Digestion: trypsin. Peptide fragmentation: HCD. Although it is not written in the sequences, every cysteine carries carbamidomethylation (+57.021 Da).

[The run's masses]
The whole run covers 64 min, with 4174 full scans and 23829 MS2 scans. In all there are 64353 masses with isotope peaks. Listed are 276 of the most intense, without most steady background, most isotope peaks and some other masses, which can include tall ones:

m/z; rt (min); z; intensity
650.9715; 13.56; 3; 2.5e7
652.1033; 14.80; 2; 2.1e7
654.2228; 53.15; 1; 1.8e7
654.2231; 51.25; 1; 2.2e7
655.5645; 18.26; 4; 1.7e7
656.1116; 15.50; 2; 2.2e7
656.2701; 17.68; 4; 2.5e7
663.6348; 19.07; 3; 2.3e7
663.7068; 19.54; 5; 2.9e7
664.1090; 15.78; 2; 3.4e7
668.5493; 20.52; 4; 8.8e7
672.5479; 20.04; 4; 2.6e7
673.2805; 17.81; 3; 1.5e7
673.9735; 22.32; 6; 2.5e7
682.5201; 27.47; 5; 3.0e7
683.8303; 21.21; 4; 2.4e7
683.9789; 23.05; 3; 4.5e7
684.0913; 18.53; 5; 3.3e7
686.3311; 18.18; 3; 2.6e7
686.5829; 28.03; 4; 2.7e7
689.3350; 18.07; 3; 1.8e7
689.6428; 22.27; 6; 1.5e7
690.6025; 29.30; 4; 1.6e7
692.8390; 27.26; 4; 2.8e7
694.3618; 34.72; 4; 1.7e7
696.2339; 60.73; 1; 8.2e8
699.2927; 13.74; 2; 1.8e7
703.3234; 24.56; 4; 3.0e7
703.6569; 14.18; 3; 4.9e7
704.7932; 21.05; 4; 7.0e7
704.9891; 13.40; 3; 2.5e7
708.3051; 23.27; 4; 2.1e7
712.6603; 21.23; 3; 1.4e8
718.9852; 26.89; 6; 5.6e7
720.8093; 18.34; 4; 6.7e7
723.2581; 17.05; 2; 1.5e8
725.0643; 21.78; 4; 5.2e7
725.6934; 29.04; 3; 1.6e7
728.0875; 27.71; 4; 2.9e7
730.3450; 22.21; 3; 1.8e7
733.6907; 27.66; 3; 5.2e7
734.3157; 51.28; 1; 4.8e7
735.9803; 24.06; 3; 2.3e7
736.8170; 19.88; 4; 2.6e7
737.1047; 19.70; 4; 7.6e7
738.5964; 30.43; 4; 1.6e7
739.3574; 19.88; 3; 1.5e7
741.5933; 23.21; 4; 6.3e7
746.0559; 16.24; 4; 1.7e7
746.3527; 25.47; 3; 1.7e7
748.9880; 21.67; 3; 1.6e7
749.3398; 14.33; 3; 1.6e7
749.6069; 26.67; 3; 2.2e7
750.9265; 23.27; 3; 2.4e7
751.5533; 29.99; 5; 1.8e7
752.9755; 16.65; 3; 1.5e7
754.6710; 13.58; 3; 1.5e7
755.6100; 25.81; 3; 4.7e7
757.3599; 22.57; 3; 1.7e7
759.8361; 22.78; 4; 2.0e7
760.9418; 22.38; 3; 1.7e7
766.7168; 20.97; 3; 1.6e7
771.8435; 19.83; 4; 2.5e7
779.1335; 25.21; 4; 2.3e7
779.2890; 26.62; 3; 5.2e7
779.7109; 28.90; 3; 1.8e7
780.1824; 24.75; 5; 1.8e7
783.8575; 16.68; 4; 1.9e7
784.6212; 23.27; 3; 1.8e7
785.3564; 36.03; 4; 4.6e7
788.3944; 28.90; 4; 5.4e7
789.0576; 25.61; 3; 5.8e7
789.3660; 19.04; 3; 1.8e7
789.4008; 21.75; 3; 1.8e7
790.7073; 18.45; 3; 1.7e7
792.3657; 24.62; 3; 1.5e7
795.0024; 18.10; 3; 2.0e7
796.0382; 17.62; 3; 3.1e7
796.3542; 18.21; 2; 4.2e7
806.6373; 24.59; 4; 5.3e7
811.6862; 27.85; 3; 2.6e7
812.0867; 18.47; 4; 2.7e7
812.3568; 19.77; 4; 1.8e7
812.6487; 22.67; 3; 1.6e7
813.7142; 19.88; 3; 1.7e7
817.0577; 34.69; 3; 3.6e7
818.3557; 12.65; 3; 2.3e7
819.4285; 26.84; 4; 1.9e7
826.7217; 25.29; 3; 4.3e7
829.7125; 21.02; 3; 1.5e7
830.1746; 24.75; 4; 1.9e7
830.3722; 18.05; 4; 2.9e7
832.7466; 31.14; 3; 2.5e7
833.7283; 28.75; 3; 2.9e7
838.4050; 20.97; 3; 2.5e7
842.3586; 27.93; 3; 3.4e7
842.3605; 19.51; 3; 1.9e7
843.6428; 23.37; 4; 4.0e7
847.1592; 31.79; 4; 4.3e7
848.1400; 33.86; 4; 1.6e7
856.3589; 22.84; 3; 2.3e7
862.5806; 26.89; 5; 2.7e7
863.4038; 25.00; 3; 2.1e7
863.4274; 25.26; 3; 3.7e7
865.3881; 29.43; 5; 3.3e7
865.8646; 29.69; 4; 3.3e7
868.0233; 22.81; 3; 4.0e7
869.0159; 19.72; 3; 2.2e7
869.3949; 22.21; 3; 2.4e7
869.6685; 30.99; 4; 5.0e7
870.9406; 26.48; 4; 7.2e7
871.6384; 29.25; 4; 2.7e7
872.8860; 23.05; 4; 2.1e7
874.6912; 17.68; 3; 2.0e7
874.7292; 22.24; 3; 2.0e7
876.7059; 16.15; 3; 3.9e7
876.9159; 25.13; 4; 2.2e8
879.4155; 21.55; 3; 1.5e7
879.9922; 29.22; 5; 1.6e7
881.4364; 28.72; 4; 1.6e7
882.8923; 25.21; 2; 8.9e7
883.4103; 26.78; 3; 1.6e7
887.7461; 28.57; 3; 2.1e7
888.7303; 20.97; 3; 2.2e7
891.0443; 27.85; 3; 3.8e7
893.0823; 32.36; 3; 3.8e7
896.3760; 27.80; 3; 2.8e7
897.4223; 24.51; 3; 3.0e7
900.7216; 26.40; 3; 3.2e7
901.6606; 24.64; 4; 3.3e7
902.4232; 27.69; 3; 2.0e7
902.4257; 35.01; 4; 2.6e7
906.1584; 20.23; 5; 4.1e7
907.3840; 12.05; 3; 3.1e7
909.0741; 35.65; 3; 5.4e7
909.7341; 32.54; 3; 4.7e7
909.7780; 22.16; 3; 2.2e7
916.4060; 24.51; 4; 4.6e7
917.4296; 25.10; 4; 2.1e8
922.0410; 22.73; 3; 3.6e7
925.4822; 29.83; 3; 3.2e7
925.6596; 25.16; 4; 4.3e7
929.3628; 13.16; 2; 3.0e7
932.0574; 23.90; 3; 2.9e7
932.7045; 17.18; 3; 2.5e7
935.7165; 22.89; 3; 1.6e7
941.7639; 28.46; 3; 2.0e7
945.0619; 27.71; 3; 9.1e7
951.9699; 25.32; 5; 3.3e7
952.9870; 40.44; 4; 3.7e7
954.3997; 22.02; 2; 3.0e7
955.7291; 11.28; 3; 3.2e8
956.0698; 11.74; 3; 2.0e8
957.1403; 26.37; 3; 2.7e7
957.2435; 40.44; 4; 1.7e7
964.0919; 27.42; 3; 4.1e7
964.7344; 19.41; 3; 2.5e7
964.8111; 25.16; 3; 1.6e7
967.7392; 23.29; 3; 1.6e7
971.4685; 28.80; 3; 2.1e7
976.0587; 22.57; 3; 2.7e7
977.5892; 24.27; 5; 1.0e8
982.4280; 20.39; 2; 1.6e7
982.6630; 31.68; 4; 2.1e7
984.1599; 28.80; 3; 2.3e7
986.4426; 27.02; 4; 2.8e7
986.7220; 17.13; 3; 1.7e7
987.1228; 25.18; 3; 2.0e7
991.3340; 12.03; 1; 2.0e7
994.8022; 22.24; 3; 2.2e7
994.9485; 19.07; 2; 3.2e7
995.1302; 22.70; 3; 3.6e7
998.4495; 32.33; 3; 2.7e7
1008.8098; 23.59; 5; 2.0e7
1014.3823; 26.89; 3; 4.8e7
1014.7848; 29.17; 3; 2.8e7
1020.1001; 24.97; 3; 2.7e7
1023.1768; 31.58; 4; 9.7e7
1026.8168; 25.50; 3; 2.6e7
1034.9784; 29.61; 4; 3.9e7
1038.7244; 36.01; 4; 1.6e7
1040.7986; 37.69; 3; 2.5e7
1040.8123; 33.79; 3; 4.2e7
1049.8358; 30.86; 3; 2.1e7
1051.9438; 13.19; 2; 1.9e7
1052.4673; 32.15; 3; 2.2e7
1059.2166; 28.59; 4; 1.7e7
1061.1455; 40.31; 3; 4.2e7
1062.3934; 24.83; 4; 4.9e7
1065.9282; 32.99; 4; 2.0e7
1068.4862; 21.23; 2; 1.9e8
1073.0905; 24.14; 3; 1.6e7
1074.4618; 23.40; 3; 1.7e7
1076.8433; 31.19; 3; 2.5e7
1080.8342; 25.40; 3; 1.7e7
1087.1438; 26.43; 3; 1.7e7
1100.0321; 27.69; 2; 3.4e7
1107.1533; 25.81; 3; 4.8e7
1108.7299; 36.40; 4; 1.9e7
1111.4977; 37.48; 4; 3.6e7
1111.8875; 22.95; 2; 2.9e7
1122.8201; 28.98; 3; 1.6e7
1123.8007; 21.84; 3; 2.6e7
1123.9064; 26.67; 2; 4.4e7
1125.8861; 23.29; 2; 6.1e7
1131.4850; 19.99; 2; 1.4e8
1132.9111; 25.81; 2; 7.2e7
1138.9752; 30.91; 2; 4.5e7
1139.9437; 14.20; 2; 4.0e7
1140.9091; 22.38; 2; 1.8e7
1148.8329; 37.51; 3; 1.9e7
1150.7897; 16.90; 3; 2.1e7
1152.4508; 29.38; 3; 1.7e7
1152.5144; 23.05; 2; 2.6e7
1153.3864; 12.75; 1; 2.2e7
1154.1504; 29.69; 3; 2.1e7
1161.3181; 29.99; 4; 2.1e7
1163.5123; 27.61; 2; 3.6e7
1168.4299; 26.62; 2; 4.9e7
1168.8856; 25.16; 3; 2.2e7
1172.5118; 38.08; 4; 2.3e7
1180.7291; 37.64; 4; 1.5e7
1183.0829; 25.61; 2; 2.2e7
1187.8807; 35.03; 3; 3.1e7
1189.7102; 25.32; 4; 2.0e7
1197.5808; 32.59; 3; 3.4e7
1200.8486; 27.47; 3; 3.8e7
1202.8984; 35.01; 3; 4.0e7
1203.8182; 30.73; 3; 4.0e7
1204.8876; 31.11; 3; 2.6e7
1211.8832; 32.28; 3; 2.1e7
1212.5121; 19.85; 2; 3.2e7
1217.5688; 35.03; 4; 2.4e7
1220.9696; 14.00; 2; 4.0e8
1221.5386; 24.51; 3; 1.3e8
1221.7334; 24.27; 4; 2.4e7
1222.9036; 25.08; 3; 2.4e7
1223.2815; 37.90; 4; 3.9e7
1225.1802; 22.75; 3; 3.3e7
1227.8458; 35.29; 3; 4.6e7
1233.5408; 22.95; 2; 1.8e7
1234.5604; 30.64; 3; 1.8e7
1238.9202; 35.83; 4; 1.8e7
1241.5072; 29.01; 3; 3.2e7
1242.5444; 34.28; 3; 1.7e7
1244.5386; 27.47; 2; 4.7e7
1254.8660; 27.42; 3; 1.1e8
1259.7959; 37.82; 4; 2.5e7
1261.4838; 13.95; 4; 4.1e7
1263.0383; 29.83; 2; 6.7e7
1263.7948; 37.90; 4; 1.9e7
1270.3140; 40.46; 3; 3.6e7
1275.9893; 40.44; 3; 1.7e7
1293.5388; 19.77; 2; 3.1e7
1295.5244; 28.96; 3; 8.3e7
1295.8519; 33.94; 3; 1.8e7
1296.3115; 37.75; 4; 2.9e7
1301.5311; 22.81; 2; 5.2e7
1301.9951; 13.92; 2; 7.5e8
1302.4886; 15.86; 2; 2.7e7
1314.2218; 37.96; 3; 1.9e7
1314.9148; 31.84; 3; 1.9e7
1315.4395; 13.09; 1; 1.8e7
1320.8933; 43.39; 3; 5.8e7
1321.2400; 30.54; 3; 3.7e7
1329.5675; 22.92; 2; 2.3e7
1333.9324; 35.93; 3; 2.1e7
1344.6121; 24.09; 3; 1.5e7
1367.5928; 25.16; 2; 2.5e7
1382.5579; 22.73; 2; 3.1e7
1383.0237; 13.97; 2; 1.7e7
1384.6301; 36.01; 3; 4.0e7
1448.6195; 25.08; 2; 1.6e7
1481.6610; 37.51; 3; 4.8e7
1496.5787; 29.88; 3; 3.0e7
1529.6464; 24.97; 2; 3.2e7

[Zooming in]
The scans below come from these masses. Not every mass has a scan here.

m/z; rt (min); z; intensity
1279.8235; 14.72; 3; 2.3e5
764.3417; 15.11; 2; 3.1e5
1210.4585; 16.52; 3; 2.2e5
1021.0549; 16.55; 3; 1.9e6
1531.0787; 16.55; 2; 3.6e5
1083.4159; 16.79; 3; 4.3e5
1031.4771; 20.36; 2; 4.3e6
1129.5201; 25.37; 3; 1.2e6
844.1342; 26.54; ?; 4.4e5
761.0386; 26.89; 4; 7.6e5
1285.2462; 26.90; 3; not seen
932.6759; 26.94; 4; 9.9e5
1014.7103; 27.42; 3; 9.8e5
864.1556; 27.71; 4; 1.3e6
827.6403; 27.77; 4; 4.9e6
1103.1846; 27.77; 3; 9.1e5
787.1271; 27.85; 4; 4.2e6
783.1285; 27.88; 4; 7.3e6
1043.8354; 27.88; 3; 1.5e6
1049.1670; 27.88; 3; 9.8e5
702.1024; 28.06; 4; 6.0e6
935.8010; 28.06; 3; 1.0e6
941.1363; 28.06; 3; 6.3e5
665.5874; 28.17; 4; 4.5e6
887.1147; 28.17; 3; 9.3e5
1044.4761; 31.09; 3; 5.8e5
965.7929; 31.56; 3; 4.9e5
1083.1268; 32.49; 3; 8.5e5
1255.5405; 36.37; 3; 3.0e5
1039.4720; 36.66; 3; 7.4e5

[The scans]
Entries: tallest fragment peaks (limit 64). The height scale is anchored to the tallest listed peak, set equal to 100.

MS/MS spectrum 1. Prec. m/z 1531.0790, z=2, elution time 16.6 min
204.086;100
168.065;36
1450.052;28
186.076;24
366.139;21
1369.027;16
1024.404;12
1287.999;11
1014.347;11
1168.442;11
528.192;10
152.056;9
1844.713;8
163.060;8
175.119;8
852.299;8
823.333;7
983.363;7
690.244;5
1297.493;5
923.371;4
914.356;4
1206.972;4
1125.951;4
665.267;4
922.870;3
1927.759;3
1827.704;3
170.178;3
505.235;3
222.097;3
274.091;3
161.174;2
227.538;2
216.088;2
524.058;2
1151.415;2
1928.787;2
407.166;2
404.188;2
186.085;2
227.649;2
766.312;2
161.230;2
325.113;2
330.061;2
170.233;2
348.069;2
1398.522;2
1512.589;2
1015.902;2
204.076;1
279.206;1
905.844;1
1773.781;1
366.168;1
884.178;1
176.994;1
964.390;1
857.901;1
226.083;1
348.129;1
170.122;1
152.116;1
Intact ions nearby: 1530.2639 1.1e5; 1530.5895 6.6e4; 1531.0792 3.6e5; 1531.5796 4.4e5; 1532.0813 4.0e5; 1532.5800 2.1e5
Marked peaks: 168.065: HexNAc-2H2O; 175.119: y1; 186.076: HexNAc-H2O; 186.085: int(AN); 204.086: HexNAc; 366.139: HexHexNAc; 404.188: y3; 505.235: y4; 528.192: Hex2HexNAc; 665.267: y5; 766.312: y6; 823.333: y7; 922.870: Y0++; 923.371: Y0++ isotope; 983.363: y8; 1024.404: Y1++; 1125.951: Y2++; 1151.415: y10-NH3; 1168.442: y10; 1206.972: Y3++; 1287.999: Y4++; 1297.493: y11; 1369.027: Y5++; 1398.522: y12; 1512.589: y13; 1844.713: Y0
Best match: FAN(HexNAc2Hex5)NTEGQCGTCTNDR, probability 0.90

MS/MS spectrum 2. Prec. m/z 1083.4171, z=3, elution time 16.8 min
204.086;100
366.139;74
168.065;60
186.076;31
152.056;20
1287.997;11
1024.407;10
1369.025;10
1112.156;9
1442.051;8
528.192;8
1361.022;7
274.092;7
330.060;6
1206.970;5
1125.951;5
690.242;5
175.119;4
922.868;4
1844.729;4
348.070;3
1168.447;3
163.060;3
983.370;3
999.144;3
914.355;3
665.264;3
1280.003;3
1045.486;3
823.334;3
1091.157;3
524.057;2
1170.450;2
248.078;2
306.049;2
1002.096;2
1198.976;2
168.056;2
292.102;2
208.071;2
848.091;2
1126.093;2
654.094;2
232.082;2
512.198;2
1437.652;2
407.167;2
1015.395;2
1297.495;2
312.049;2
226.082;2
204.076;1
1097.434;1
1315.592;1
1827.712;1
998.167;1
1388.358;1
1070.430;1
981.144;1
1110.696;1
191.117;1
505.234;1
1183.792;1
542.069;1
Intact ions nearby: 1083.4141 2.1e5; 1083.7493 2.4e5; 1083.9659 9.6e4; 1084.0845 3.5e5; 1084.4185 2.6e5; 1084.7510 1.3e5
Marked peaks: 168.065: HexNAc-2H2O; 175.119: y1; 186.076: HexNAc-H2O; 191.117: a2; 204.086: HexNAc; 366.139: HexHexNAc; 505.234: y4; 512.198: HexHexNAcFuc; 528.192: Hex2HexNAc; 665.264: y5; 823.334: y7; 922.868: Y0++; 983.370: y8; 1024.407: Y1++; 1097.434: Y1+Fuc++; 1125.951: Y2++; 1168.447: y10; 1198.976: Y2+Fuc++; 1206.970: Y3++; 1287.997: Y4++; 1297.495: y11; 1369.025: Y5++; 1844.729: Y0
Best match: FANNTEGQCGTCTNDR carrying about 1404 Da of N-glycan of unsettled composition, probability 0.90

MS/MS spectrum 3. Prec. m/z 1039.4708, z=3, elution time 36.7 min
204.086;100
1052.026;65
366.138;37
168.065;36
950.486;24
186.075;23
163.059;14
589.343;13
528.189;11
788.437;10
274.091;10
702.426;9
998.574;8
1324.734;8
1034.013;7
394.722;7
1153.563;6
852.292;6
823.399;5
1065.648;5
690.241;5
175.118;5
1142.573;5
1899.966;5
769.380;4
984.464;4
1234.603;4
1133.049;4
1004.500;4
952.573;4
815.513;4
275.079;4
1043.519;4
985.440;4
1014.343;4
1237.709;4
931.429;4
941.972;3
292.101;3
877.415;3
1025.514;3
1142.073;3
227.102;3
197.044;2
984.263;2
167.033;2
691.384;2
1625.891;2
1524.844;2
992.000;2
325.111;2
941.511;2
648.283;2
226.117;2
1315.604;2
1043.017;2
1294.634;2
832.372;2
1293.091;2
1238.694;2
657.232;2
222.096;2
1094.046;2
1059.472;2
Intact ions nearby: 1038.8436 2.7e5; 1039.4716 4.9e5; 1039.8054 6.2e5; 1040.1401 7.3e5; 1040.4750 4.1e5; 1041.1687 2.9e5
Marked peaks: 168.065: HexNAc-2H2O; 175.118: y1; 186.075: HexNAc-H2O; 204.086: HexNAc; 275.079: b2; 366.138: HexHexNAc; 528.189: Hex2HexNAc; 589.343: y5; 702.426: y6; 769.380: Y2+++; 815.513: y7; 823.399: Y3+++; 877.415: Y4+++; 931.429: Y5+++; 950.486: Y0++; 952.573: y8; 1052.026: Y1++; 1065.648: y9; 1153.563: Y2++; 1237.709: y11; 1315.604: Y4++; 1324.734: y12; 1524.844: y14; 1625.891: y15; 1899.966: Y0
Best match: NCTSISGDLHILPVAFR plus an N-glycan near 1216 Da; its composition is open, probability 0.90

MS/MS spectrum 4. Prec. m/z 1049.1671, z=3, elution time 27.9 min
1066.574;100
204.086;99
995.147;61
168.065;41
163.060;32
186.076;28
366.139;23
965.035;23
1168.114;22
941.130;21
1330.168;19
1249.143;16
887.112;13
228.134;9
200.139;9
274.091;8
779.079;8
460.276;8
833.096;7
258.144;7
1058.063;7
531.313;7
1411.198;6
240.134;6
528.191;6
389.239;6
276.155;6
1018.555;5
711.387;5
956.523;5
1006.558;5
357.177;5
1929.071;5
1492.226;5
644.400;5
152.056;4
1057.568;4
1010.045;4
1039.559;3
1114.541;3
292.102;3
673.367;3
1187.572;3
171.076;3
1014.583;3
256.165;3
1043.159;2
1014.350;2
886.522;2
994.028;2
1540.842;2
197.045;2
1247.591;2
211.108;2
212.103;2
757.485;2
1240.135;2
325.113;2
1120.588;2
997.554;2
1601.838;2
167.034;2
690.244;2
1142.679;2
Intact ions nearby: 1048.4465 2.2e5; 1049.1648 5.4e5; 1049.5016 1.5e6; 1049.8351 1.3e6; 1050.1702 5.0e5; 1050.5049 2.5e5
Marked peaks: 168.065: HexNAc-2H2O; 186.076: HexNAc-H2O; 200.139: a2; 204.086: HexNAc; 211.108: b2-NH3; 228.134: b2; 256.165: int(LAA); 258.144: y2-H2O; 276.155: y2; 357.177: b3; 366.139: HexHexNAc; 389.239: y3; 460.276: y4; 528.191: Hex2HexNAc; 531.313: y5; 644.400: y6; 711.387: Y1+++; 757.485: y7; 779.079: Y2+++; 833.096: Y3+++; 886.522: y8; 887.112: Y4+++; 941.130: Y5+++; 965.035: Y0++; 997.554: y9-NH3; 1014.583: y9; 1066.574: Y1++; 1142.679: y10; 1168.114: Y2++; 1249.143: Y3++; 1330.168: Y4++; 1411.198: Y5++; 1540.842: b14; 1929.071: Y0
Best match: NLEKNSTKQEILAALEK with an N-glycan of about 1216 Da, composition not settled, probability 0.90

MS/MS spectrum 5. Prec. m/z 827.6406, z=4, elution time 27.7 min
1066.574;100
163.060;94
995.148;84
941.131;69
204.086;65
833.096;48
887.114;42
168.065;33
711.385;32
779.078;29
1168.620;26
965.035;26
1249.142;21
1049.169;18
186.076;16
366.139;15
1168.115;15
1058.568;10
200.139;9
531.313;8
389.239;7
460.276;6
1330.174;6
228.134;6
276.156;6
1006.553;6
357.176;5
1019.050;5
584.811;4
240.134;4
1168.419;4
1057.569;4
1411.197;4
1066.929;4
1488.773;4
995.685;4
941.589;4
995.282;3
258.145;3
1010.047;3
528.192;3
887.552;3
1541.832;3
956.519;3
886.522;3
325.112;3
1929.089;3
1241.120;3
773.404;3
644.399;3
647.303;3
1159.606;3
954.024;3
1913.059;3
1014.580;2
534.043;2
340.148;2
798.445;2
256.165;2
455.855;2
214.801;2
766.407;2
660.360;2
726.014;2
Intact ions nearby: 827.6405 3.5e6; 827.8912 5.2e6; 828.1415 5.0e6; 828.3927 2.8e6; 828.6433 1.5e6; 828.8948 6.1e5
Marked peaks: 168.065: HexNAc-2H2O; 186.076: HexNAc-H2O; 200.139: a2; 204.086: HexNAc; 228.134: b2; 256.165: int(LAA); 258.145: y2-H2O; 276.156: y2; 340.148: b3-NH3; 357.176: b3; 366.139: HexHexNAc; 389.239: y3; 460.276: y4; 528.192: Hex2HexNAc; 531.313: y5; 644.399: y6; 711.385: Y1+++; 779.078: Y2+++; 833.096: Y3+++; 886.522: y8; 887.114: Y4+++; 941.131: Y5+++; 965.035: Y0++; 1014.580: y9; 1066.574: Y1++; 1168.115: Y2++; 1168.620: Y2++ isotope; 1249.142: Y3++; 1330.174: Y4++; 1411.197: Y5++
Best match: NLEKN(HexNAc2Hex6)STKQEILAALEK, probability 0.90

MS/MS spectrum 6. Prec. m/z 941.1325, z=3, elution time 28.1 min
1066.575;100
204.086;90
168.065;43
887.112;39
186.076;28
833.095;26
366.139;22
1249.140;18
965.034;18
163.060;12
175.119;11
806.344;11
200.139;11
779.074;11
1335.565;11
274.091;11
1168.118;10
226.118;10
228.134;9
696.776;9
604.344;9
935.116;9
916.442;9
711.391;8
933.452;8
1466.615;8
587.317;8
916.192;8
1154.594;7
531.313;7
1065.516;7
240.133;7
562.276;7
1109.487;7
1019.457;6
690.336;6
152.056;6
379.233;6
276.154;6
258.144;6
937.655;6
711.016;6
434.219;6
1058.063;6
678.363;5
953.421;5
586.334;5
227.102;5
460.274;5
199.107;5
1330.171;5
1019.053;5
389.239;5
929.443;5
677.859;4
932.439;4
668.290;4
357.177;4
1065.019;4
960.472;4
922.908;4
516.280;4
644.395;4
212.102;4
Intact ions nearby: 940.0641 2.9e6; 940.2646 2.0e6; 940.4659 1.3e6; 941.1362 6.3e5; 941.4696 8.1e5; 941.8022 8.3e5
Marked peaks: 168.065: HexNAc-2H2O; 186.076: HexNAc-H2O; 200.139: a2; 204.086: HexNAc; 228.134: b2; 258.144: y2-H2O; 276.154: y2; 357.177: b3; 366.139: HexHexNAc; 389.239: y3; 460.274: y4; 531.313: y5; 644.395: y6; 711.391: Y1+++; 779.074: Y2+++; 833.095: Y3+++; 887.112: Y4+++; 965.034: Y0++; 1066.575: Y1++; 1168.118: Y2++; 1249.140: Y3++; 1330.171: Y4++
Best match: NLEKN(HexNAc2Hex3)STKQEILAALEK, probability 0.90

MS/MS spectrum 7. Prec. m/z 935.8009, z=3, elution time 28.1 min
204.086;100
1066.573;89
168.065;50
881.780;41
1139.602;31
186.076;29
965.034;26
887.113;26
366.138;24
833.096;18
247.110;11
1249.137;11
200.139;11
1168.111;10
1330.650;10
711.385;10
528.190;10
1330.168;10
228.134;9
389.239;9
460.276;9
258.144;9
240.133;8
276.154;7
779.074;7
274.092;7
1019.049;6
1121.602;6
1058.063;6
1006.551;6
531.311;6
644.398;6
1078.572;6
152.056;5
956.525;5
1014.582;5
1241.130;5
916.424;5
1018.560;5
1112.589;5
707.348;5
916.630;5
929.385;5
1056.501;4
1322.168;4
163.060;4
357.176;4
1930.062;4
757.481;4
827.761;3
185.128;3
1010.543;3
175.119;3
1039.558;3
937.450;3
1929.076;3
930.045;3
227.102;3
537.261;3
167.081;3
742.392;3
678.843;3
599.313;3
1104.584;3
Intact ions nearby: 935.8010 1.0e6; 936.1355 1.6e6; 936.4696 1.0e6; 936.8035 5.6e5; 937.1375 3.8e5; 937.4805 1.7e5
Marked peaks: 168.065: HexNAc-2H2O; 185.128: int(LA); 186.076: HexNAc-H2O; 200.139: a2; 204.086: HexNAc; 228.134: b2; 258.144: y2-H2O; 276.154: y2; 357.176: b3; 366.138: HexHexNAc; 389.239: y3; 460.276: y4; 528.190: Hex2HexNAc; 531.311: y5; 599.313: b5; 644.398: y6; 711.385: Y1+++; 757.481: y7; 779.074: Y2+++; 827.761: Y2+Fuc+++; 833.096: Y3+++; 887.113: Y4+++; 965.034: Y0++; 1014.582: y9; 1066.573: Y1++; 1139.602: Y1+Fuc++; 1168.111: Y2++; 1249.137: Y3++; 1330.168: Y4++; 1929.076: Y0
Best match: NLEKN(HexNAc2Hex2Fuc1)STKQEILAALEK, probability 0.90

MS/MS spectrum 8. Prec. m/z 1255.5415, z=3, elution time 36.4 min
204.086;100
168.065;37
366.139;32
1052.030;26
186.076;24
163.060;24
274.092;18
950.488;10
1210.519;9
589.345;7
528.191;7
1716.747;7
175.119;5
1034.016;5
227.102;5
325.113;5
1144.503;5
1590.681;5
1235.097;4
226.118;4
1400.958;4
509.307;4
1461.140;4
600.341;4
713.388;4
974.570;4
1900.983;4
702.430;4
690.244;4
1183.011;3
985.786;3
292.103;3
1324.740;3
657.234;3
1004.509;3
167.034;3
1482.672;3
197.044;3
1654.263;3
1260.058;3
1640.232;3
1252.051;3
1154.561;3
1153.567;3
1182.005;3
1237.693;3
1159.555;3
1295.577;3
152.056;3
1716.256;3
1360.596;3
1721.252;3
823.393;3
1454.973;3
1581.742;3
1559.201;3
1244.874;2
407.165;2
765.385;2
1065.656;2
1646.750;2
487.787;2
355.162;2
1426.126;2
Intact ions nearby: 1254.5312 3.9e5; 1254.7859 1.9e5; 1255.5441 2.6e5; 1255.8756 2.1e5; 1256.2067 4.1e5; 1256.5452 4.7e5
Marked peaks: 168.065: HexNAc-2H2O; 175.119: y1; 186.076: HexNAc-H2O; 204.086: HexNAc; 366.139: HexHexNAc; 528.191: Hex2HexNAc; 589.345: y5; 702.430: y6; 823.393: Y3+++; 950.488: Y0++; 1052.030: Y1++; 1065.656: y9; 1153.567: Y2++; 1237.693: y11; 1324.740: y12
Best match: NCTSISGDLHILPVAFR, glycosylated (about 1865 Da of glycan, composition uncertain), probability 0.90

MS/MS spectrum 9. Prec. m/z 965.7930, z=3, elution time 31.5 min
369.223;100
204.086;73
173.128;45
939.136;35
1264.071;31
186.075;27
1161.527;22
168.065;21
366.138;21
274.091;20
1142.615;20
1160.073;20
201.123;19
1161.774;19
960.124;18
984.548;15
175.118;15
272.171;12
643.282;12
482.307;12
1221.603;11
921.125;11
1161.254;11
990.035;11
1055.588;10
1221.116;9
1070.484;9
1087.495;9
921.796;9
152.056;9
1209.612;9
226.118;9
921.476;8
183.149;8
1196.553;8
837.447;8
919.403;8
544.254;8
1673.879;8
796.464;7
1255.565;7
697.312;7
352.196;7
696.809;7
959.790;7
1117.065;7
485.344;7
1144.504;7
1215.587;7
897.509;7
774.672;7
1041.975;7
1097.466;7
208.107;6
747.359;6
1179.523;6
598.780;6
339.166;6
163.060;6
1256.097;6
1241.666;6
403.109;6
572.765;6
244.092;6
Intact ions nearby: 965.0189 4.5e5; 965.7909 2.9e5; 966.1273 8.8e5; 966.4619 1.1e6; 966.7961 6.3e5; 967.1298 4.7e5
Marked peaks: 173.128: a2; 175.118: y1; 201.123: b2; 272.171: y2; 352.196: y3-NH3; 369.223: y3; 482.307: y4; 796.464: y7; 897.509: y8; 959.790: p-H2O+++; 960.124: p-H2O+++ isotope; 984.548: y9; 990.035: y20++; 1055.588: y10; 1142.615: y11; 1221.116: y24++; 1255.565: b25-NH3++; 1264.071: b25++
Best match: TVSS(ph)PPTS(ph)PRPGSAATVSASTSNIIPPR, probability 0.60; or TVS(ph)SPPTS(ph)PRPGSAATVSASTSNIIPPR, probability 0.10; or TVS(ph)S(ph)PPTSPRPGSAATVSASTSNIIPPR, probability 0.05; or TVSS(ph)PPT(ph)SPRPGSAATVSASTSNIIPPR, probability 0.05
Positional isomers that this scan does not fully resolve.

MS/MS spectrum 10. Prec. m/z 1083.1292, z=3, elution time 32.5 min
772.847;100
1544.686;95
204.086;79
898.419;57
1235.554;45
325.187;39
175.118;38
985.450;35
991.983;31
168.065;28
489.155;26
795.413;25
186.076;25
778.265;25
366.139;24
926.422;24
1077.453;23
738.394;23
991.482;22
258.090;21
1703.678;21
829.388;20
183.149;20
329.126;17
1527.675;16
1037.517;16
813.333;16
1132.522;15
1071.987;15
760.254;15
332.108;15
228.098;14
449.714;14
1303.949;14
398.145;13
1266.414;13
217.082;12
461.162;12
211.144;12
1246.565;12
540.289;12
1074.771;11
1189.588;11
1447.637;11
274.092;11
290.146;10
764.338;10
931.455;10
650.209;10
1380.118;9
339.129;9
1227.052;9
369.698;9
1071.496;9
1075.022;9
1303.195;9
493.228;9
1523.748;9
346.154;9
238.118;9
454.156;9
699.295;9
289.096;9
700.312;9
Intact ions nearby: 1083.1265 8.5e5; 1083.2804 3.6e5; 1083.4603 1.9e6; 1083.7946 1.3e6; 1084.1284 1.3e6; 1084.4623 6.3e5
Marked peaks: 175.118: y1; 183.149: int(PL-CO); 211.144: int(PL); 217.082: int(SE); 228.098: b3-H2O; 258.090: int(PC); 289.096: int(CQ); 290.146: y2; 325.187: int(PLN); 329.126: int(PCA); 332.108: int(SED); 449.714: y7++; 489.155: int(PCAC); 493.228: y8++; 540.289: y4; 650.209: b6; 699.295: int(PCACPL); 700.312: y5; 760.254: b7-H2O; 764.338: y13-NH3++; 772.847: y13++; 778.265: b7; 829.388: y14++; 898.419: y7; 985.450: y8; 991.482: y17++; 991.983: y17++ isotope; 1071.496: y18++; 1077.453: p-NH3+++; 1132.522: y9; 1227.052: y21-NH3++; 1235.554: y21++; 1246.565: y10; 1266.414: b11; 1447.637: y12; 1527.675: y13-NH3; 1544.686: y13; 1703.678: b15
Best match: GTSEDCQPCACPLNIPSNNFSPTCHLDR, probability 0.99

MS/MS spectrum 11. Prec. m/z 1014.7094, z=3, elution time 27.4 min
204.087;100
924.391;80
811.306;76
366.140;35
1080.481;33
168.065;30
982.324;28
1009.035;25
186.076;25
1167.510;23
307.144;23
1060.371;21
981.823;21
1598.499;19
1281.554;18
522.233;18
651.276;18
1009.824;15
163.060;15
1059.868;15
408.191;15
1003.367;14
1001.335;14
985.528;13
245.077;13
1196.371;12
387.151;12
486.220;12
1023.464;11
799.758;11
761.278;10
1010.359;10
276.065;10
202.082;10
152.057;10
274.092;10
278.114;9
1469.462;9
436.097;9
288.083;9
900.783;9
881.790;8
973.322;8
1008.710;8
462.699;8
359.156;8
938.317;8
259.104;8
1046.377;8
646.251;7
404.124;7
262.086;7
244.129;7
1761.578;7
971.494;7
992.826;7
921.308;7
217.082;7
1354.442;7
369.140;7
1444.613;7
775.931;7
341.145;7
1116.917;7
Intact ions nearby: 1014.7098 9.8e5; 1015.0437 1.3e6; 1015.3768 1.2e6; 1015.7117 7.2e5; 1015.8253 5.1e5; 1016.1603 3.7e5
Marked peaks: 202.082: int(NS); 217.082: int(TD); 244.129: int(SGV); 245.077: int(DE); 259.104: int(NSG); 262.086: int(TC); 276.065: int(CD); 278.114: int(YN); 288.083: int(N(deam)DG); 307.144: y2; 359.156: a4; 369.140: b4-H2O; 387.151: b4; 404.124: int(CEN); 408.191: y3; 436.097: int(CDC); 462.699: y7++; 486.220: b5; 522.233: y4; 646.251: b6; 651.276: y5; 761.278: b7; 811.306: y6; 921.308: b8; 924.391: y7; 1008.710: p-H2O+++; 1009.035: p-NH3+++; 1023.464: y8; 1080.481: y9; 1167.510: y10; 1196.371: b10; 1281.554: y11; 1354.442: b12; 1444.613: y12; 1469.462: b13; 1598.499: b14; 1761.578: b15
Best match: VN(deam)DGVCDCCDGTDEYNSGVICENTCK, probability 0.95

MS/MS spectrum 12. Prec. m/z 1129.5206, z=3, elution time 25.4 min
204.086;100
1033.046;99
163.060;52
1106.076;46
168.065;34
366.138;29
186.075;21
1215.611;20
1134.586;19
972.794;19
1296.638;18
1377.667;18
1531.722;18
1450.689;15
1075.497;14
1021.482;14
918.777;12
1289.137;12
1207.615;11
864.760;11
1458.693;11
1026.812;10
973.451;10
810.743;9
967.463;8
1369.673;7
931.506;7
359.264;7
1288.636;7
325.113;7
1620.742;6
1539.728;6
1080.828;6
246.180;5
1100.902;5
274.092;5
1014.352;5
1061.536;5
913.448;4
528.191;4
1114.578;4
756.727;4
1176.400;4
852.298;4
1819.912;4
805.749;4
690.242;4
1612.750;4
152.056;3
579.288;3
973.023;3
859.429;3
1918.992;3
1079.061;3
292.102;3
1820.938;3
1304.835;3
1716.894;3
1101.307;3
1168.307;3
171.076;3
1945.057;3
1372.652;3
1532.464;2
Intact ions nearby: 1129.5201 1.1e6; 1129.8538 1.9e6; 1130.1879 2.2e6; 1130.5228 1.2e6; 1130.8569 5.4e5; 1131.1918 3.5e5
Marked peaks: 168.065: HexNAc-2H2O; 186.075: HexNAc-H2O; 204.086: HexNAc; 246.180: y2; 359.264: y3; 366.138: HexHexNAc; 528.191: Hex2HexNAc; 579.288: b5; 756.727: Y2+++; 810.743: Y3+++; 864.760: Y4+++; 918.777: Y5+++; 931.506: Y0++; 1033.046: Y1++; 1061.536: b10; 1106.076: Y1+Fuc++; 1134.586: Y2++; 1207.615: Y2+Fuc++; 1215.611: Y3++; 1296.638: Y4++; 1372.652: b13-H2O; 1377.667: Y5++
Best match: YTGTRPSNLANNTILVK carrying about 1525 Da of N-glycan of unsettled composition, probability 0.90

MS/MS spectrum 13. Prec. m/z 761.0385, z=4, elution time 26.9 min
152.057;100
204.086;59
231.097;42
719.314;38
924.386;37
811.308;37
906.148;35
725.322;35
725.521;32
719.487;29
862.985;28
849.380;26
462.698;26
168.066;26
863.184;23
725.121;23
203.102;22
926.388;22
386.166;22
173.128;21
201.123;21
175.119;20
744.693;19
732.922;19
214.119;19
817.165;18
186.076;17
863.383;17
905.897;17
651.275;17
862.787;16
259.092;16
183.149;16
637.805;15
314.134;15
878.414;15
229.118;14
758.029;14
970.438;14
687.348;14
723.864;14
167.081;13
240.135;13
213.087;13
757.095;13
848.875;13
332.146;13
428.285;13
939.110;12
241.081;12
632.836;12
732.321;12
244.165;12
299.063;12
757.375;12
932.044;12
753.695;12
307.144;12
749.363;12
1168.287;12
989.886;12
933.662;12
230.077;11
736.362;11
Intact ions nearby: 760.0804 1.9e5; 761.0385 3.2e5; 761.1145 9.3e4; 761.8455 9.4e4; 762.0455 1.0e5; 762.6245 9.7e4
Against scan 11, this peptide measures about 0.98 Da lighter. The peaks in common include that scan's y2, y5, y6, y7 and y7++. Moved by the same mass: scan 11's b4 to 386.166.
Marked peaks: 214.119: b2; 307.144: y2; 386.166: b4; 462.698: y7++; 651.275: y5; 811.308: y6; 924.386: y7
Best match: VNDGVCDCCDGTDEYNSGVICENTCK, probability 0.60

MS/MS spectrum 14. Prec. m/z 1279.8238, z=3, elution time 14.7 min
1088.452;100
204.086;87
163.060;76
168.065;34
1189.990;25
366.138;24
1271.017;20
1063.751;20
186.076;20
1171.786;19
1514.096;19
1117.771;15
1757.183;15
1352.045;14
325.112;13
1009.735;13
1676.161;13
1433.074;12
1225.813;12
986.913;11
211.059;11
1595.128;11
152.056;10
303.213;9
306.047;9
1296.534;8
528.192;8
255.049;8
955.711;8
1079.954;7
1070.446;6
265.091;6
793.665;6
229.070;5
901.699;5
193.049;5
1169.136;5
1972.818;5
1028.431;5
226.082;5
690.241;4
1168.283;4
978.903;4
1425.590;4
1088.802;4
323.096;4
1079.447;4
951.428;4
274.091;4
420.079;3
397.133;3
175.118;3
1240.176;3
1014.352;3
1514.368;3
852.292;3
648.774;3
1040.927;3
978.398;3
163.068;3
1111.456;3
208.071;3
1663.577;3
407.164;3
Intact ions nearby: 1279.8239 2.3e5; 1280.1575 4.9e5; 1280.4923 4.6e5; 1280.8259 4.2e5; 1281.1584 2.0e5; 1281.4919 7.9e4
Marked peaks: 168.065: HexNAc-2H2O; 186.076: HexNAc-H2O; 204.086: HexNAc; 303.213: y2; 366.138: HexHexNAc; 528.192: Hex2HexNAc; 648.774: y11++; 793.665: Y2+++; 901.699: Y4+++; 951.428: y8; 955.711: Y5+++; 986.913: Y0++; 1088.452: Y1++; 1111.456: y9; 1189.990: Y2++; 1271.017: Y3++; 1296.534: y11; 1352.045: Y4++; 1425.590: y12; 1433.074: Y5++; 1972.818: Y0
Best match: FAN(HexNAc2Hex9)NTEGQCGTCTNDRK, probability 0.90

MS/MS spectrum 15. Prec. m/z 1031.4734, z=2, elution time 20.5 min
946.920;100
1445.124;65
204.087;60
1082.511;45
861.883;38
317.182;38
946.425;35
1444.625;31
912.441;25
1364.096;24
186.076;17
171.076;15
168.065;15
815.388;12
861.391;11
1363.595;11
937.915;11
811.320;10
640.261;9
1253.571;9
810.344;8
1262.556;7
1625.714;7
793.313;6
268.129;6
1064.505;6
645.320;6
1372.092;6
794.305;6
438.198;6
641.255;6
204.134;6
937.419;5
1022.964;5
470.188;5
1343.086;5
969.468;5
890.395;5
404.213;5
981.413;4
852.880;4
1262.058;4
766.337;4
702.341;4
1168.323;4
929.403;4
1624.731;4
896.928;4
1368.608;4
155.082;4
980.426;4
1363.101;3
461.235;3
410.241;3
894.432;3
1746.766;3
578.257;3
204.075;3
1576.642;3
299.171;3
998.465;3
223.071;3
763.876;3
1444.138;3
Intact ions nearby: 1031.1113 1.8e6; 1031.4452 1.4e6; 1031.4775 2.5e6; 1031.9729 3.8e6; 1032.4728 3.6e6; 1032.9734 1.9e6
Marked peaks: 204.134: y2; 268.129: int(P(ox)GP); 299.171: y3-H2O; 317.182: y3; 404.213: y4; 438.198: int(P(ox)GPP(ox)G); 461.235: y5; 645.320: y7; 702.341: y8; 815.388: y9; 852.880: y19-NH3++; 861.391: y19++; 894.432: y10-H2O; 912.441: y10; 937.419: y21-H2O++; 937.915: y21-NH3++; 946.425: y21++; 969.468: y11; 1022.964: p-NH3++; 1064.505: y12-H2O; 1082.511: y12; 1253.571: y14; 1624.731: y18
Best match: GLP(ox)GPP(ox)GSNGNP(ox)GPP(ox)GPSGSP(ox)GK, probability 0.70

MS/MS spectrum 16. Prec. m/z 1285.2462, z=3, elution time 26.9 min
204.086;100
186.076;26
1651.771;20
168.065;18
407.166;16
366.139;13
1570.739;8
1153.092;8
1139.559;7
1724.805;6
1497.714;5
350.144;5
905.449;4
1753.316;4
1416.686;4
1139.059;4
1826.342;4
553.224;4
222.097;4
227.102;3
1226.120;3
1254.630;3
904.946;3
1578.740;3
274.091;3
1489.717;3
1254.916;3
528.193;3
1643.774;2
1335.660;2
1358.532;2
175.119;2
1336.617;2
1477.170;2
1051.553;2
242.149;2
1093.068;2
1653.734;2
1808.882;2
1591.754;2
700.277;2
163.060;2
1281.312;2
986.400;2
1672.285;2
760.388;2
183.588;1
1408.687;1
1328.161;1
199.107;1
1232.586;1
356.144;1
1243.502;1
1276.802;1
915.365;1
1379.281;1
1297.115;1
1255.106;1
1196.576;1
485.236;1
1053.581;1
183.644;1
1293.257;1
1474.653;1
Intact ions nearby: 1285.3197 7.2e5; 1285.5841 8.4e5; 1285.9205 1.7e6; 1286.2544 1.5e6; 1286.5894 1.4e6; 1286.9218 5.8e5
Marked peaks: 168.065: HexNAc-2H2O; 175.119: y1; 186.076: HexNAc-H2O; 204.086: HexNAc; 242.149: b2; 274.091: NeuAc-H2O; 366.139: HexHexNAc; 485.236: b4; 528.193: Hex2HexNAc; 760.388: y6; 1051.553: Y0++; 1153.092: Y1++; 1254.630: Y2++; 1335.660: Y3++; 1416.686: Y4++; 1497.714: Y5++
Best match: LQQDVLQFQKNQTNLER carrying about 1752 Da of N-glycan of unsettled composition, probability 0.90

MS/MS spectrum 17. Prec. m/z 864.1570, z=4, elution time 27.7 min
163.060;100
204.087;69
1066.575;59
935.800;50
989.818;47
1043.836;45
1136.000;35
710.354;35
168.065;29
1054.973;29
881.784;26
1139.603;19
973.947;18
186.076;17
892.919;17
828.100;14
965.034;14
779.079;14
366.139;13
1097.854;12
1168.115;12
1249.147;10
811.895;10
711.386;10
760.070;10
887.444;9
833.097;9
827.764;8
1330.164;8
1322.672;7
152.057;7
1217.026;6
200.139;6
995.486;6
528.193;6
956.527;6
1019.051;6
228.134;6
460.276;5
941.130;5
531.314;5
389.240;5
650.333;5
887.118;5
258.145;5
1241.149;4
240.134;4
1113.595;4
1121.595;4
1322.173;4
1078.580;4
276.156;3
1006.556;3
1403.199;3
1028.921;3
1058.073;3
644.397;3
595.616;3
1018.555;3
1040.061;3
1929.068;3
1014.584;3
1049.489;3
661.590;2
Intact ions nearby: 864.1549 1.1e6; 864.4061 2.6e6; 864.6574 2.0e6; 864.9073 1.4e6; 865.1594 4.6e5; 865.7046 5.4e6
Marked peaks: 168.065: HexNAc-2H2O; 186.076: HexNAc-H2O; 200.139: a2; 204.087: HexNAc; 228.134: b2; 258.145: y2-H2O; 276.156: y2; 366.139: HexHexNAc; 389.240: y3; 460.276: y4; 528.193: Hex2HexNAc; 531.314: y5; 644.397: y6; 711.386: Y1+++; 760.070: Y1+Fuc+++; 779.079: Y2+++; 827.764: Y2+Fuc+++; 828.100: Y2+Fuc+++ isotope; 833.097: Y3+++; 887.118: Y4+++; 941.130: Y5+++; 965.034: Y0++; 1014.584: y9; 1066.575: Y1++; 1139.603: Y1+Fuc++; 1168.115: Y2++; 1241.149: Y2+Fuc++; 1249.147: Y3++; 1330.164: Y4++; 1929.068: Y0
Best match: NLEKN(HexNAc2Hex6Fuc1)STKQEILAALEK, probability 0.90

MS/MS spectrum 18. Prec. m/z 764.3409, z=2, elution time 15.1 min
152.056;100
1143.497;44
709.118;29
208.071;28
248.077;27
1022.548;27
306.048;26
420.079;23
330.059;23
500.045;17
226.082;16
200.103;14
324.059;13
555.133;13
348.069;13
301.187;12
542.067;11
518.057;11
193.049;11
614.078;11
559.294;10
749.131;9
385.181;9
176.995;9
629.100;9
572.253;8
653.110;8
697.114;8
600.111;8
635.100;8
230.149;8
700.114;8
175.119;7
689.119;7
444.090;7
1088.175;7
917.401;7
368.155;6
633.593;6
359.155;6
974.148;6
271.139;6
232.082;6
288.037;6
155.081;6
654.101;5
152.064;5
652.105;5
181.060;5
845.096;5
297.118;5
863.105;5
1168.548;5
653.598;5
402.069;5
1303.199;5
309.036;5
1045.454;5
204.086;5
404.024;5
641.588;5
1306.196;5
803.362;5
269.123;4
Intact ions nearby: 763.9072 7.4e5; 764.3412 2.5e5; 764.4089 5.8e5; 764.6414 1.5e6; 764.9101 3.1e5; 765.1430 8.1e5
Marked peaks: 175.119: y1; 200.103: b3; 271.139: b4; 368.155: b5-NH3; 385.181: b5; 559.294: y4; 572.253: y9++; 803.362: y6; 917.401: y7; 1143.497: y9
Best match: GAAANPENEDQQQR, probability 0.99

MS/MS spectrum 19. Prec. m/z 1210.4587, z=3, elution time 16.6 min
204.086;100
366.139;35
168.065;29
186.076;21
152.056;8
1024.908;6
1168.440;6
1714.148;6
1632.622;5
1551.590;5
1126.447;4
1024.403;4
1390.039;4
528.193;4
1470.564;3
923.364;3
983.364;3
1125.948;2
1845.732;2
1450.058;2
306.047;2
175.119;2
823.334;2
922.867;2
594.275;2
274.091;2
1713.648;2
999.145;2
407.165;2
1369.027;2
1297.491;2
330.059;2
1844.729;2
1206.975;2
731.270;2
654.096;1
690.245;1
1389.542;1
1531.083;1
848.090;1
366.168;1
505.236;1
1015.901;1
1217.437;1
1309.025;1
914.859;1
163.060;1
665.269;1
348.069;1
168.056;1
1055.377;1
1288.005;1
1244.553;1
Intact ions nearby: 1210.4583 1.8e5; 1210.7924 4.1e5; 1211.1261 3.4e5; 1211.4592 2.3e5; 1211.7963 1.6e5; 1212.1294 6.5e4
Marked peaks: 168.065: HexNAc-2H2O; 175.119: y1; 186.076: HexNAc-H2O; 204.086: HexNAc; 366.139: HexHexNAc; 505.236: y4; 528.193: Hex2HexNAc; 665.269: y5; 823.334: y7; 922.867: Y0++; 923.364: Y0++ isotope; 983.364: y8; 1024.403: Y1++; 1024.908: Y1++ isotope; 1125.948: Y2++; 1126.447: Y2++ isotope; 1168.440: y10; 1206.975: Y3++; 1288.005: Y4++; 1297.491: y11; 1369.027: Y5++; 1844.729: Y0; 1845.732: Y0 isotope
Best match: FAN(HexNAc4Hex6)NTEGQCGTCTNDR, probability 0.90

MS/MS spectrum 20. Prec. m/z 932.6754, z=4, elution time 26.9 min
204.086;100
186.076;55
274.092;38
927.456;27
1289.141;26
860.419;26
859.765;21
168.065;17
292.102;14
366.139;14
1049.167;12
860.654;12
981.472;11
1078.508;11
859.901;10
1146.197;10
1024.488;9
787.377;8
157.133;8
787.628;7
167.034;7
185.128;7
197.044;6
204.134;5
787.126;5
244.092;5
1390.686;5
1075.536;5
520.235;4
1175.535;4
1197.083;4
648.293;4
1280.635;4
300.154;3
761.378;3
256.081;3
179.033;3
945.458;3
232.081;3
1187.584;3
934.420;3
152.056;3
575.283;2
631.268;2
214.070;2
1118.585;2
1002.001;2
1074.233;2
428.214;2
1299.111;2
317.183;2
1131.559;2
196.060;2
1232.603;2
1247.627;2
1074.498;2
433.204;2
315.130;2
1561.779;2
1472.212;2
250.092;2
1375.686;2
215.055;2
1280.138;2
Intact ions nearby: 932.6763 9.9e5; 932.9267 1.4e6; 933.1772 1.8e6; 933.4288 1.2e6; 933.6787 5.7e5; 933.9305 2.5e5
Marked peaks: 157.133: a2; 168.065: HexNAc-2H2O; 185.128: b2; 186.076: HexNAc-H2O; 204.086: HexNAc; 204.134: y2; 244.092: int(DQ); 274.092: NeuAc-H2O; 292.102: NeuAc; 300.154: b3; 315.130: int(ADQ); 366.139: HexHexNAc; 428.214: b4; 433.204: y4; 520.235: y5; 575.283: b5; 631.268: y6-NH3; 648.293: y6; 761.378: y7; 859.765: Y0+++; 927.456: Y1+++; 945.458: y16++; 1002.001: y17++; 1074.498: b9; 1075.536: y18++; 1118.585: y10; 1187.584: b20++; 1197.083: y20++; 1232.603: y21++; 1247.627: y11; 1289.141: Y0++; 1375.686: y12; 1390.686: Y1++
Best match: LADQFLEEQKQETQKIQSNDGK and O-linked sugar of composition HexNAc2Hex1NeuAc2 (+1150.402 Da), position not fixed by the fragments, probability 0.90

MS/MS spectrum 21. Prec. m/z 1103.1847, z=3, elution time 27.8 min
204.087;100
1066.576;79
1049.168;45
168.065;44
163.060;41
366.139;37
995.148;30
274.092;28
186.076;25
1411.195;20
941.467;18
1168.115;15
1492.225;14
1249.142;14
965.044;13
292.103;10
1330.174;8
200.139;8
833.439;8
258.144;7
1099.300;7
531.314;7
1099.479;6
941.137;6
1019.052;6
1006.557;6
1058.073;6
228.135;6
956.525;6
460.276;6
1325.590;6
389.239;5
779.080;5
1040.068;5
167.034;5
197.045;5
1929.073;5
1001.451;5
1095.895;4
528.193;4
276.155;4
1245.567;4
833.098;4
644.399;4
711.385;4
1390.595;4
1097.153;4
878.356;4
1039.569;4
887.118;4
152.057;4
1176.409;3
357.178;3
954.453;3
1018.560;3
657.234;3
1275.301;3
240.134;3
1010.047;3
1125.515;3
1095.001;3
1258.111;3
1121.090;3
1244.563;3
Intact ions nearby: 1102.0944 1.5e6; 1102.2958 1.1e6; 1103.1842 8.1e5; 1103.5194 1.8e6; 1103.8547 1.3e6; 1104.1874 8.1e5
Marked peaks: 168.065: HexNAc-2H2O; 186.076: HexNAc-H2O; 200.139: a2; 204.087: HexNAc; 228.135: b2; 258.144: y2-H2O; 276.155: y2; 357.178: b3; 366.139: HexHexNAc; 389.239: y3; 460.276: y4; 528.193: Hex2HexNAc; 531.314: y5; 644.399: y6; 711.385: Y1+++; 779.080: Y2+++; 833.098: Y3+++; 833.439: Y3+++ isotope; 887.118: Y4+++; 941.137: Y5+++; 941.467: Y5+++ isotope; 965.044: Y0++; 1066.576: Y1++; 1168.115: Y2++; 1249.142: Y3++; 1330.174: Y4++; 1411.195: Y5++; 1929.073: Y0
Best match: NLEKNSTKQEILAALEK, glycosylated (about 1378 Da of glycan, composition uncertain), probability 0.90

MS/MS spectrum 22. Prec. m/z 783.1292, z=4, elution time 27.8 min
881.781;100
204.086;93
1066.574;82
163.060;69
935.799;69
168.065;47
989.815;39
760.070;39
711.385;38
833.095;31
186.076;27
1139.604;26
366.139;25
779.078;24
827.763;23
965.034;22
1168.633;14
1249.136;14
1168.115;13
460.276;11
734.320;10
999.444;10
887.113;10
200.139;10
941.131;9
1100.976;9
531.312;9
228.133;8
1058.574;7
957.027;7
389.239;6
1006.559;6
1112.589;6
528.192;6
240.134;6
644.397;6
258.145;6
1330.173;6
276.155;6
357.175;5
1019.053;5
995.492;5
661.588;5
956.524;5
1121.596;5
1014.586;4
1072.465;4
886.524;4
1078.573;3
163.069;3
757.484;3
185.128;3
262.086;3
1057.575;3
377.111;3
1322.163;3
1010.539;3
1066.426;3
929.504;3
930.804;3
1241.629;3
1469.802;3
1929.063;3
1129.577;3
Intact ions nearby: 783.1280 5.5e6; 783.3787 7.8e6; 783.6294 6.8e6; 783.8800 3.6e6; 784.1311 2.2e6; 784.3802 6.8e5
Marked peaks: 168.065: HexNAc-2H2O; 185.128: int(LA); 186.076: HexNAc-H2O; 200.139: a2; 204.086: HexNAc; 228.133: b2; 258.145: y2-H2O; 276.155: y2; 357.175: b3; 366.139: HexHexNAc; 389.239: y3; 460.276: y4; 528.192: Hex2HexNAc; 531.312: y5; 644.397: y6; 711.385: Y1+++; 757.484: y7; 760.070: Y1+Fuc+++; 779.078: Y2+++; 827.763: Y2+Fuc+++; 833.095: Y3+++; 886.524: y8; 887.113: Y4+++; 941.131: Y5+++; 965.034: Y0++; 1014.586: y9; 1066.574: Y1++; 1139.604: Y1+Fuc++; 1168.115: Y2++; 1249.136: Y3++; 1330.173: Y4++; 1469.802: b13; 1929.063: Y0
Best match: NLEKN(HexNAc2Hex4Fuc1)STKQEILAALEK, probability 0.90

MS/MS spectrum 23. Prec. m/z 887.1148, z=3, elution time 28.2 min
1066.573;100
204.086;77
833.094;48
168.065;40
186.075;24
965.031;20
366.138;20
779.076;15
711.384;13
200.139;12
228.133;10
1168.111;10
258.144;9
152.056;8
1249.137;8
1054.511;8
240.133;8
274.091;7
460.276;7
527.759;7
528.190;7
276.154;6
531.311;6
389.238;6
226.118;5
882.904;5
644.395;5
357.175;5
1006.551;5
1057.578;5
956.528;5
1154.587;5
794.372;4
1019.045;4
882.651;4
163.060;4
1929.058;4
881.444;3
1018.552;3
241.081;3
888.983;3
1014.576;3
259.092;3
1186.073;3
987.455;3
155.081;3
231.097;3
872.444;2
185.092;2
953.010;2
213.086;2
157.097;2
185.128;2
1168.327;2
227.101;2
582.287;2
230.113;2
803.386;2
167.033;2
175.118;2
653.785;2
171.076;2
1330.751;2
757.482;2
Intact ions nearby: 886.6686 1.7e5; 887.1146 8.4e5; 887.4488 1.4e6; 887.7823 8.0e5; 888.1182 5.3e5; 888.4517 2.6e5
Marked peaks: 168.065: HexNAc-2H2O; 185.128: int(LA); 186.075: HexNAc-H2O; 200.139: a2; 204.086: HexNAc; 228.133: b2; 258.144: y2-H2O; 276.154: y2; 357.175: b3; 366.138: HexHexNAc; 389.238: y3; 460.276: y4; 528.190: Hex2HexNAc; 531.311: y5; 582.287: b5-NH3; 644.395: y6; 711.384: Y1+++; 757.482: y7; 779.076: Y2+++; 833.094: Y3+++; 965.031: Y0++; 1014.576: y9; 1066.573: Y1++; 1168.111: Y2++; 1249.137: Y3++; 1330.751: y12; 1929.058: Y0
Best match: NLEKN(HexNAc2Hex2)STKQEILAALEK, probability 0.90

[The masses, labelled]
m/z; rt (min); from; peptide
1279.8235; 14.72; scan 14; FAN(HexNAc2Hex9)NTEGQCGTCTNDRK
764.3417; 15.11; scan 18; GAAANPENEDQQQR
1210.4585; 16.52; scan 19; FAN(HexNAc4Hex6)NTEGQCGTCTNDR
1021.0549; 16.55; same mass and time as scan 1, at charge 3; FAN(HexNAc2Hex5)NTEGQCGTCTNDR
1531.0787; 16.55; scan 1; FAN(HexNAc2Hex5)NTEGQCGTCTNDR
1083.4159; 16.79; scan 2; FANNTEGQCGTCTNDR plus an N-glycan near 1404 Da; its composition is open
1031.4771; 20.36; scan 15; GLP(ox)GPP(ox)GSNGNP(ox)GPP(ox)GPSGSP(ox)GK (uncertain)
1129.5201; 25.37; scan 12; YTGTRPSNLANNTILVK carrying about 1525 Da of N-glycan of unsettled composition
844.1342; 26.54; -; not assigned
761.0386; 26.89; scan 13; VNDGVCDCCDGTDEYNSGVICENTCK (uncertain)
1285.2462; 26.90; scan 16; LQQDVLQFQKNQTNLER plus an N-glycan near 1752 Da; its composition is open
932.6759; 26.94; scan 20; LADQFLEEQKQETQKIQSNDGK with O-linked sugar of composition HexNAc2Hex1NeuAc2 (+1150.402 Da) (unlocalised)
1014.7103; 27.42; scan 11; VN(deam)DGVCDCCDGTDEYNSGVICENTCK
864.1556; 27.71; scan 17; NLEKN(HexNAc2Hex6Fuc1)STKQEILAALEK
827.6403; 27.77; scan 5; NLEKN(HexNAc2Hex6)STKQEILAALEK
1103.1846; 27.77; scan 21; NLEKNSTKQEILAALEK, glycosylated (about 1378 Da of glycan, composition uncertain)
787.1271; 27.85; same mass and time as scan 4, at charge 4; NLEKNSTKQEILAALEK with an N-glycan of about 1216 Da, composition not settled
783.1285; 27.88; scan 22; NLEKN(HexNAc2Hex4Fuc1)STKQEILAALEK
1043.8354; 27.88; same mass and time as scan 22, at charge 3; NLEKN(HexNAc2Hex4Fuc1)STKQEILAALEK
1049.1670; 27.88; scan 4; NLEKNSTKQEILAALEK, glycosylated (about 1216 Da of glycan, composition uncertain)
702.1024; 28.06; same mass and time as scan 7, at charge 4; NLEKN(HexNAc2Hex2Fuc1)STKQEILAALEK
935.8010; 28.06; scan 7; NLEKN(HexNAc2Hex2Fuc1)STKQEILAALEK
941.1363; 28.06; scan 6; NLEKN(HexNAc2Hex3)STKQEILAALEK
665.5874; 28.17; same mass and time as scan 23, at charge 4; NLEKN(HexNAc2Hex2)STKQEILAALEK
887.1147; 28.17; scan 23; NLEKN(HexNAc2Hex2)STKQEILAALEK
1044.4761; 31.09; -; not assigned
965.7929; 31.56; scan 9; TVSS(ph)PPTS(ph)PRPGSAATVSASTSNIIPPR (uncertain)
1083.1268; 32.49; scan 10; GTSEDCQPCACPLNIPSNNFSPTCHLDR
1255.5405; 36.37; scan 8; NCTSISGDLHILPVAFR plus an N-glycan near 1865 Da; its composition is open
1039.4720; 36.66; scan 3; NCTSISGDLHILPVAFR plus an N-glycan near 1216 Da; its composition is open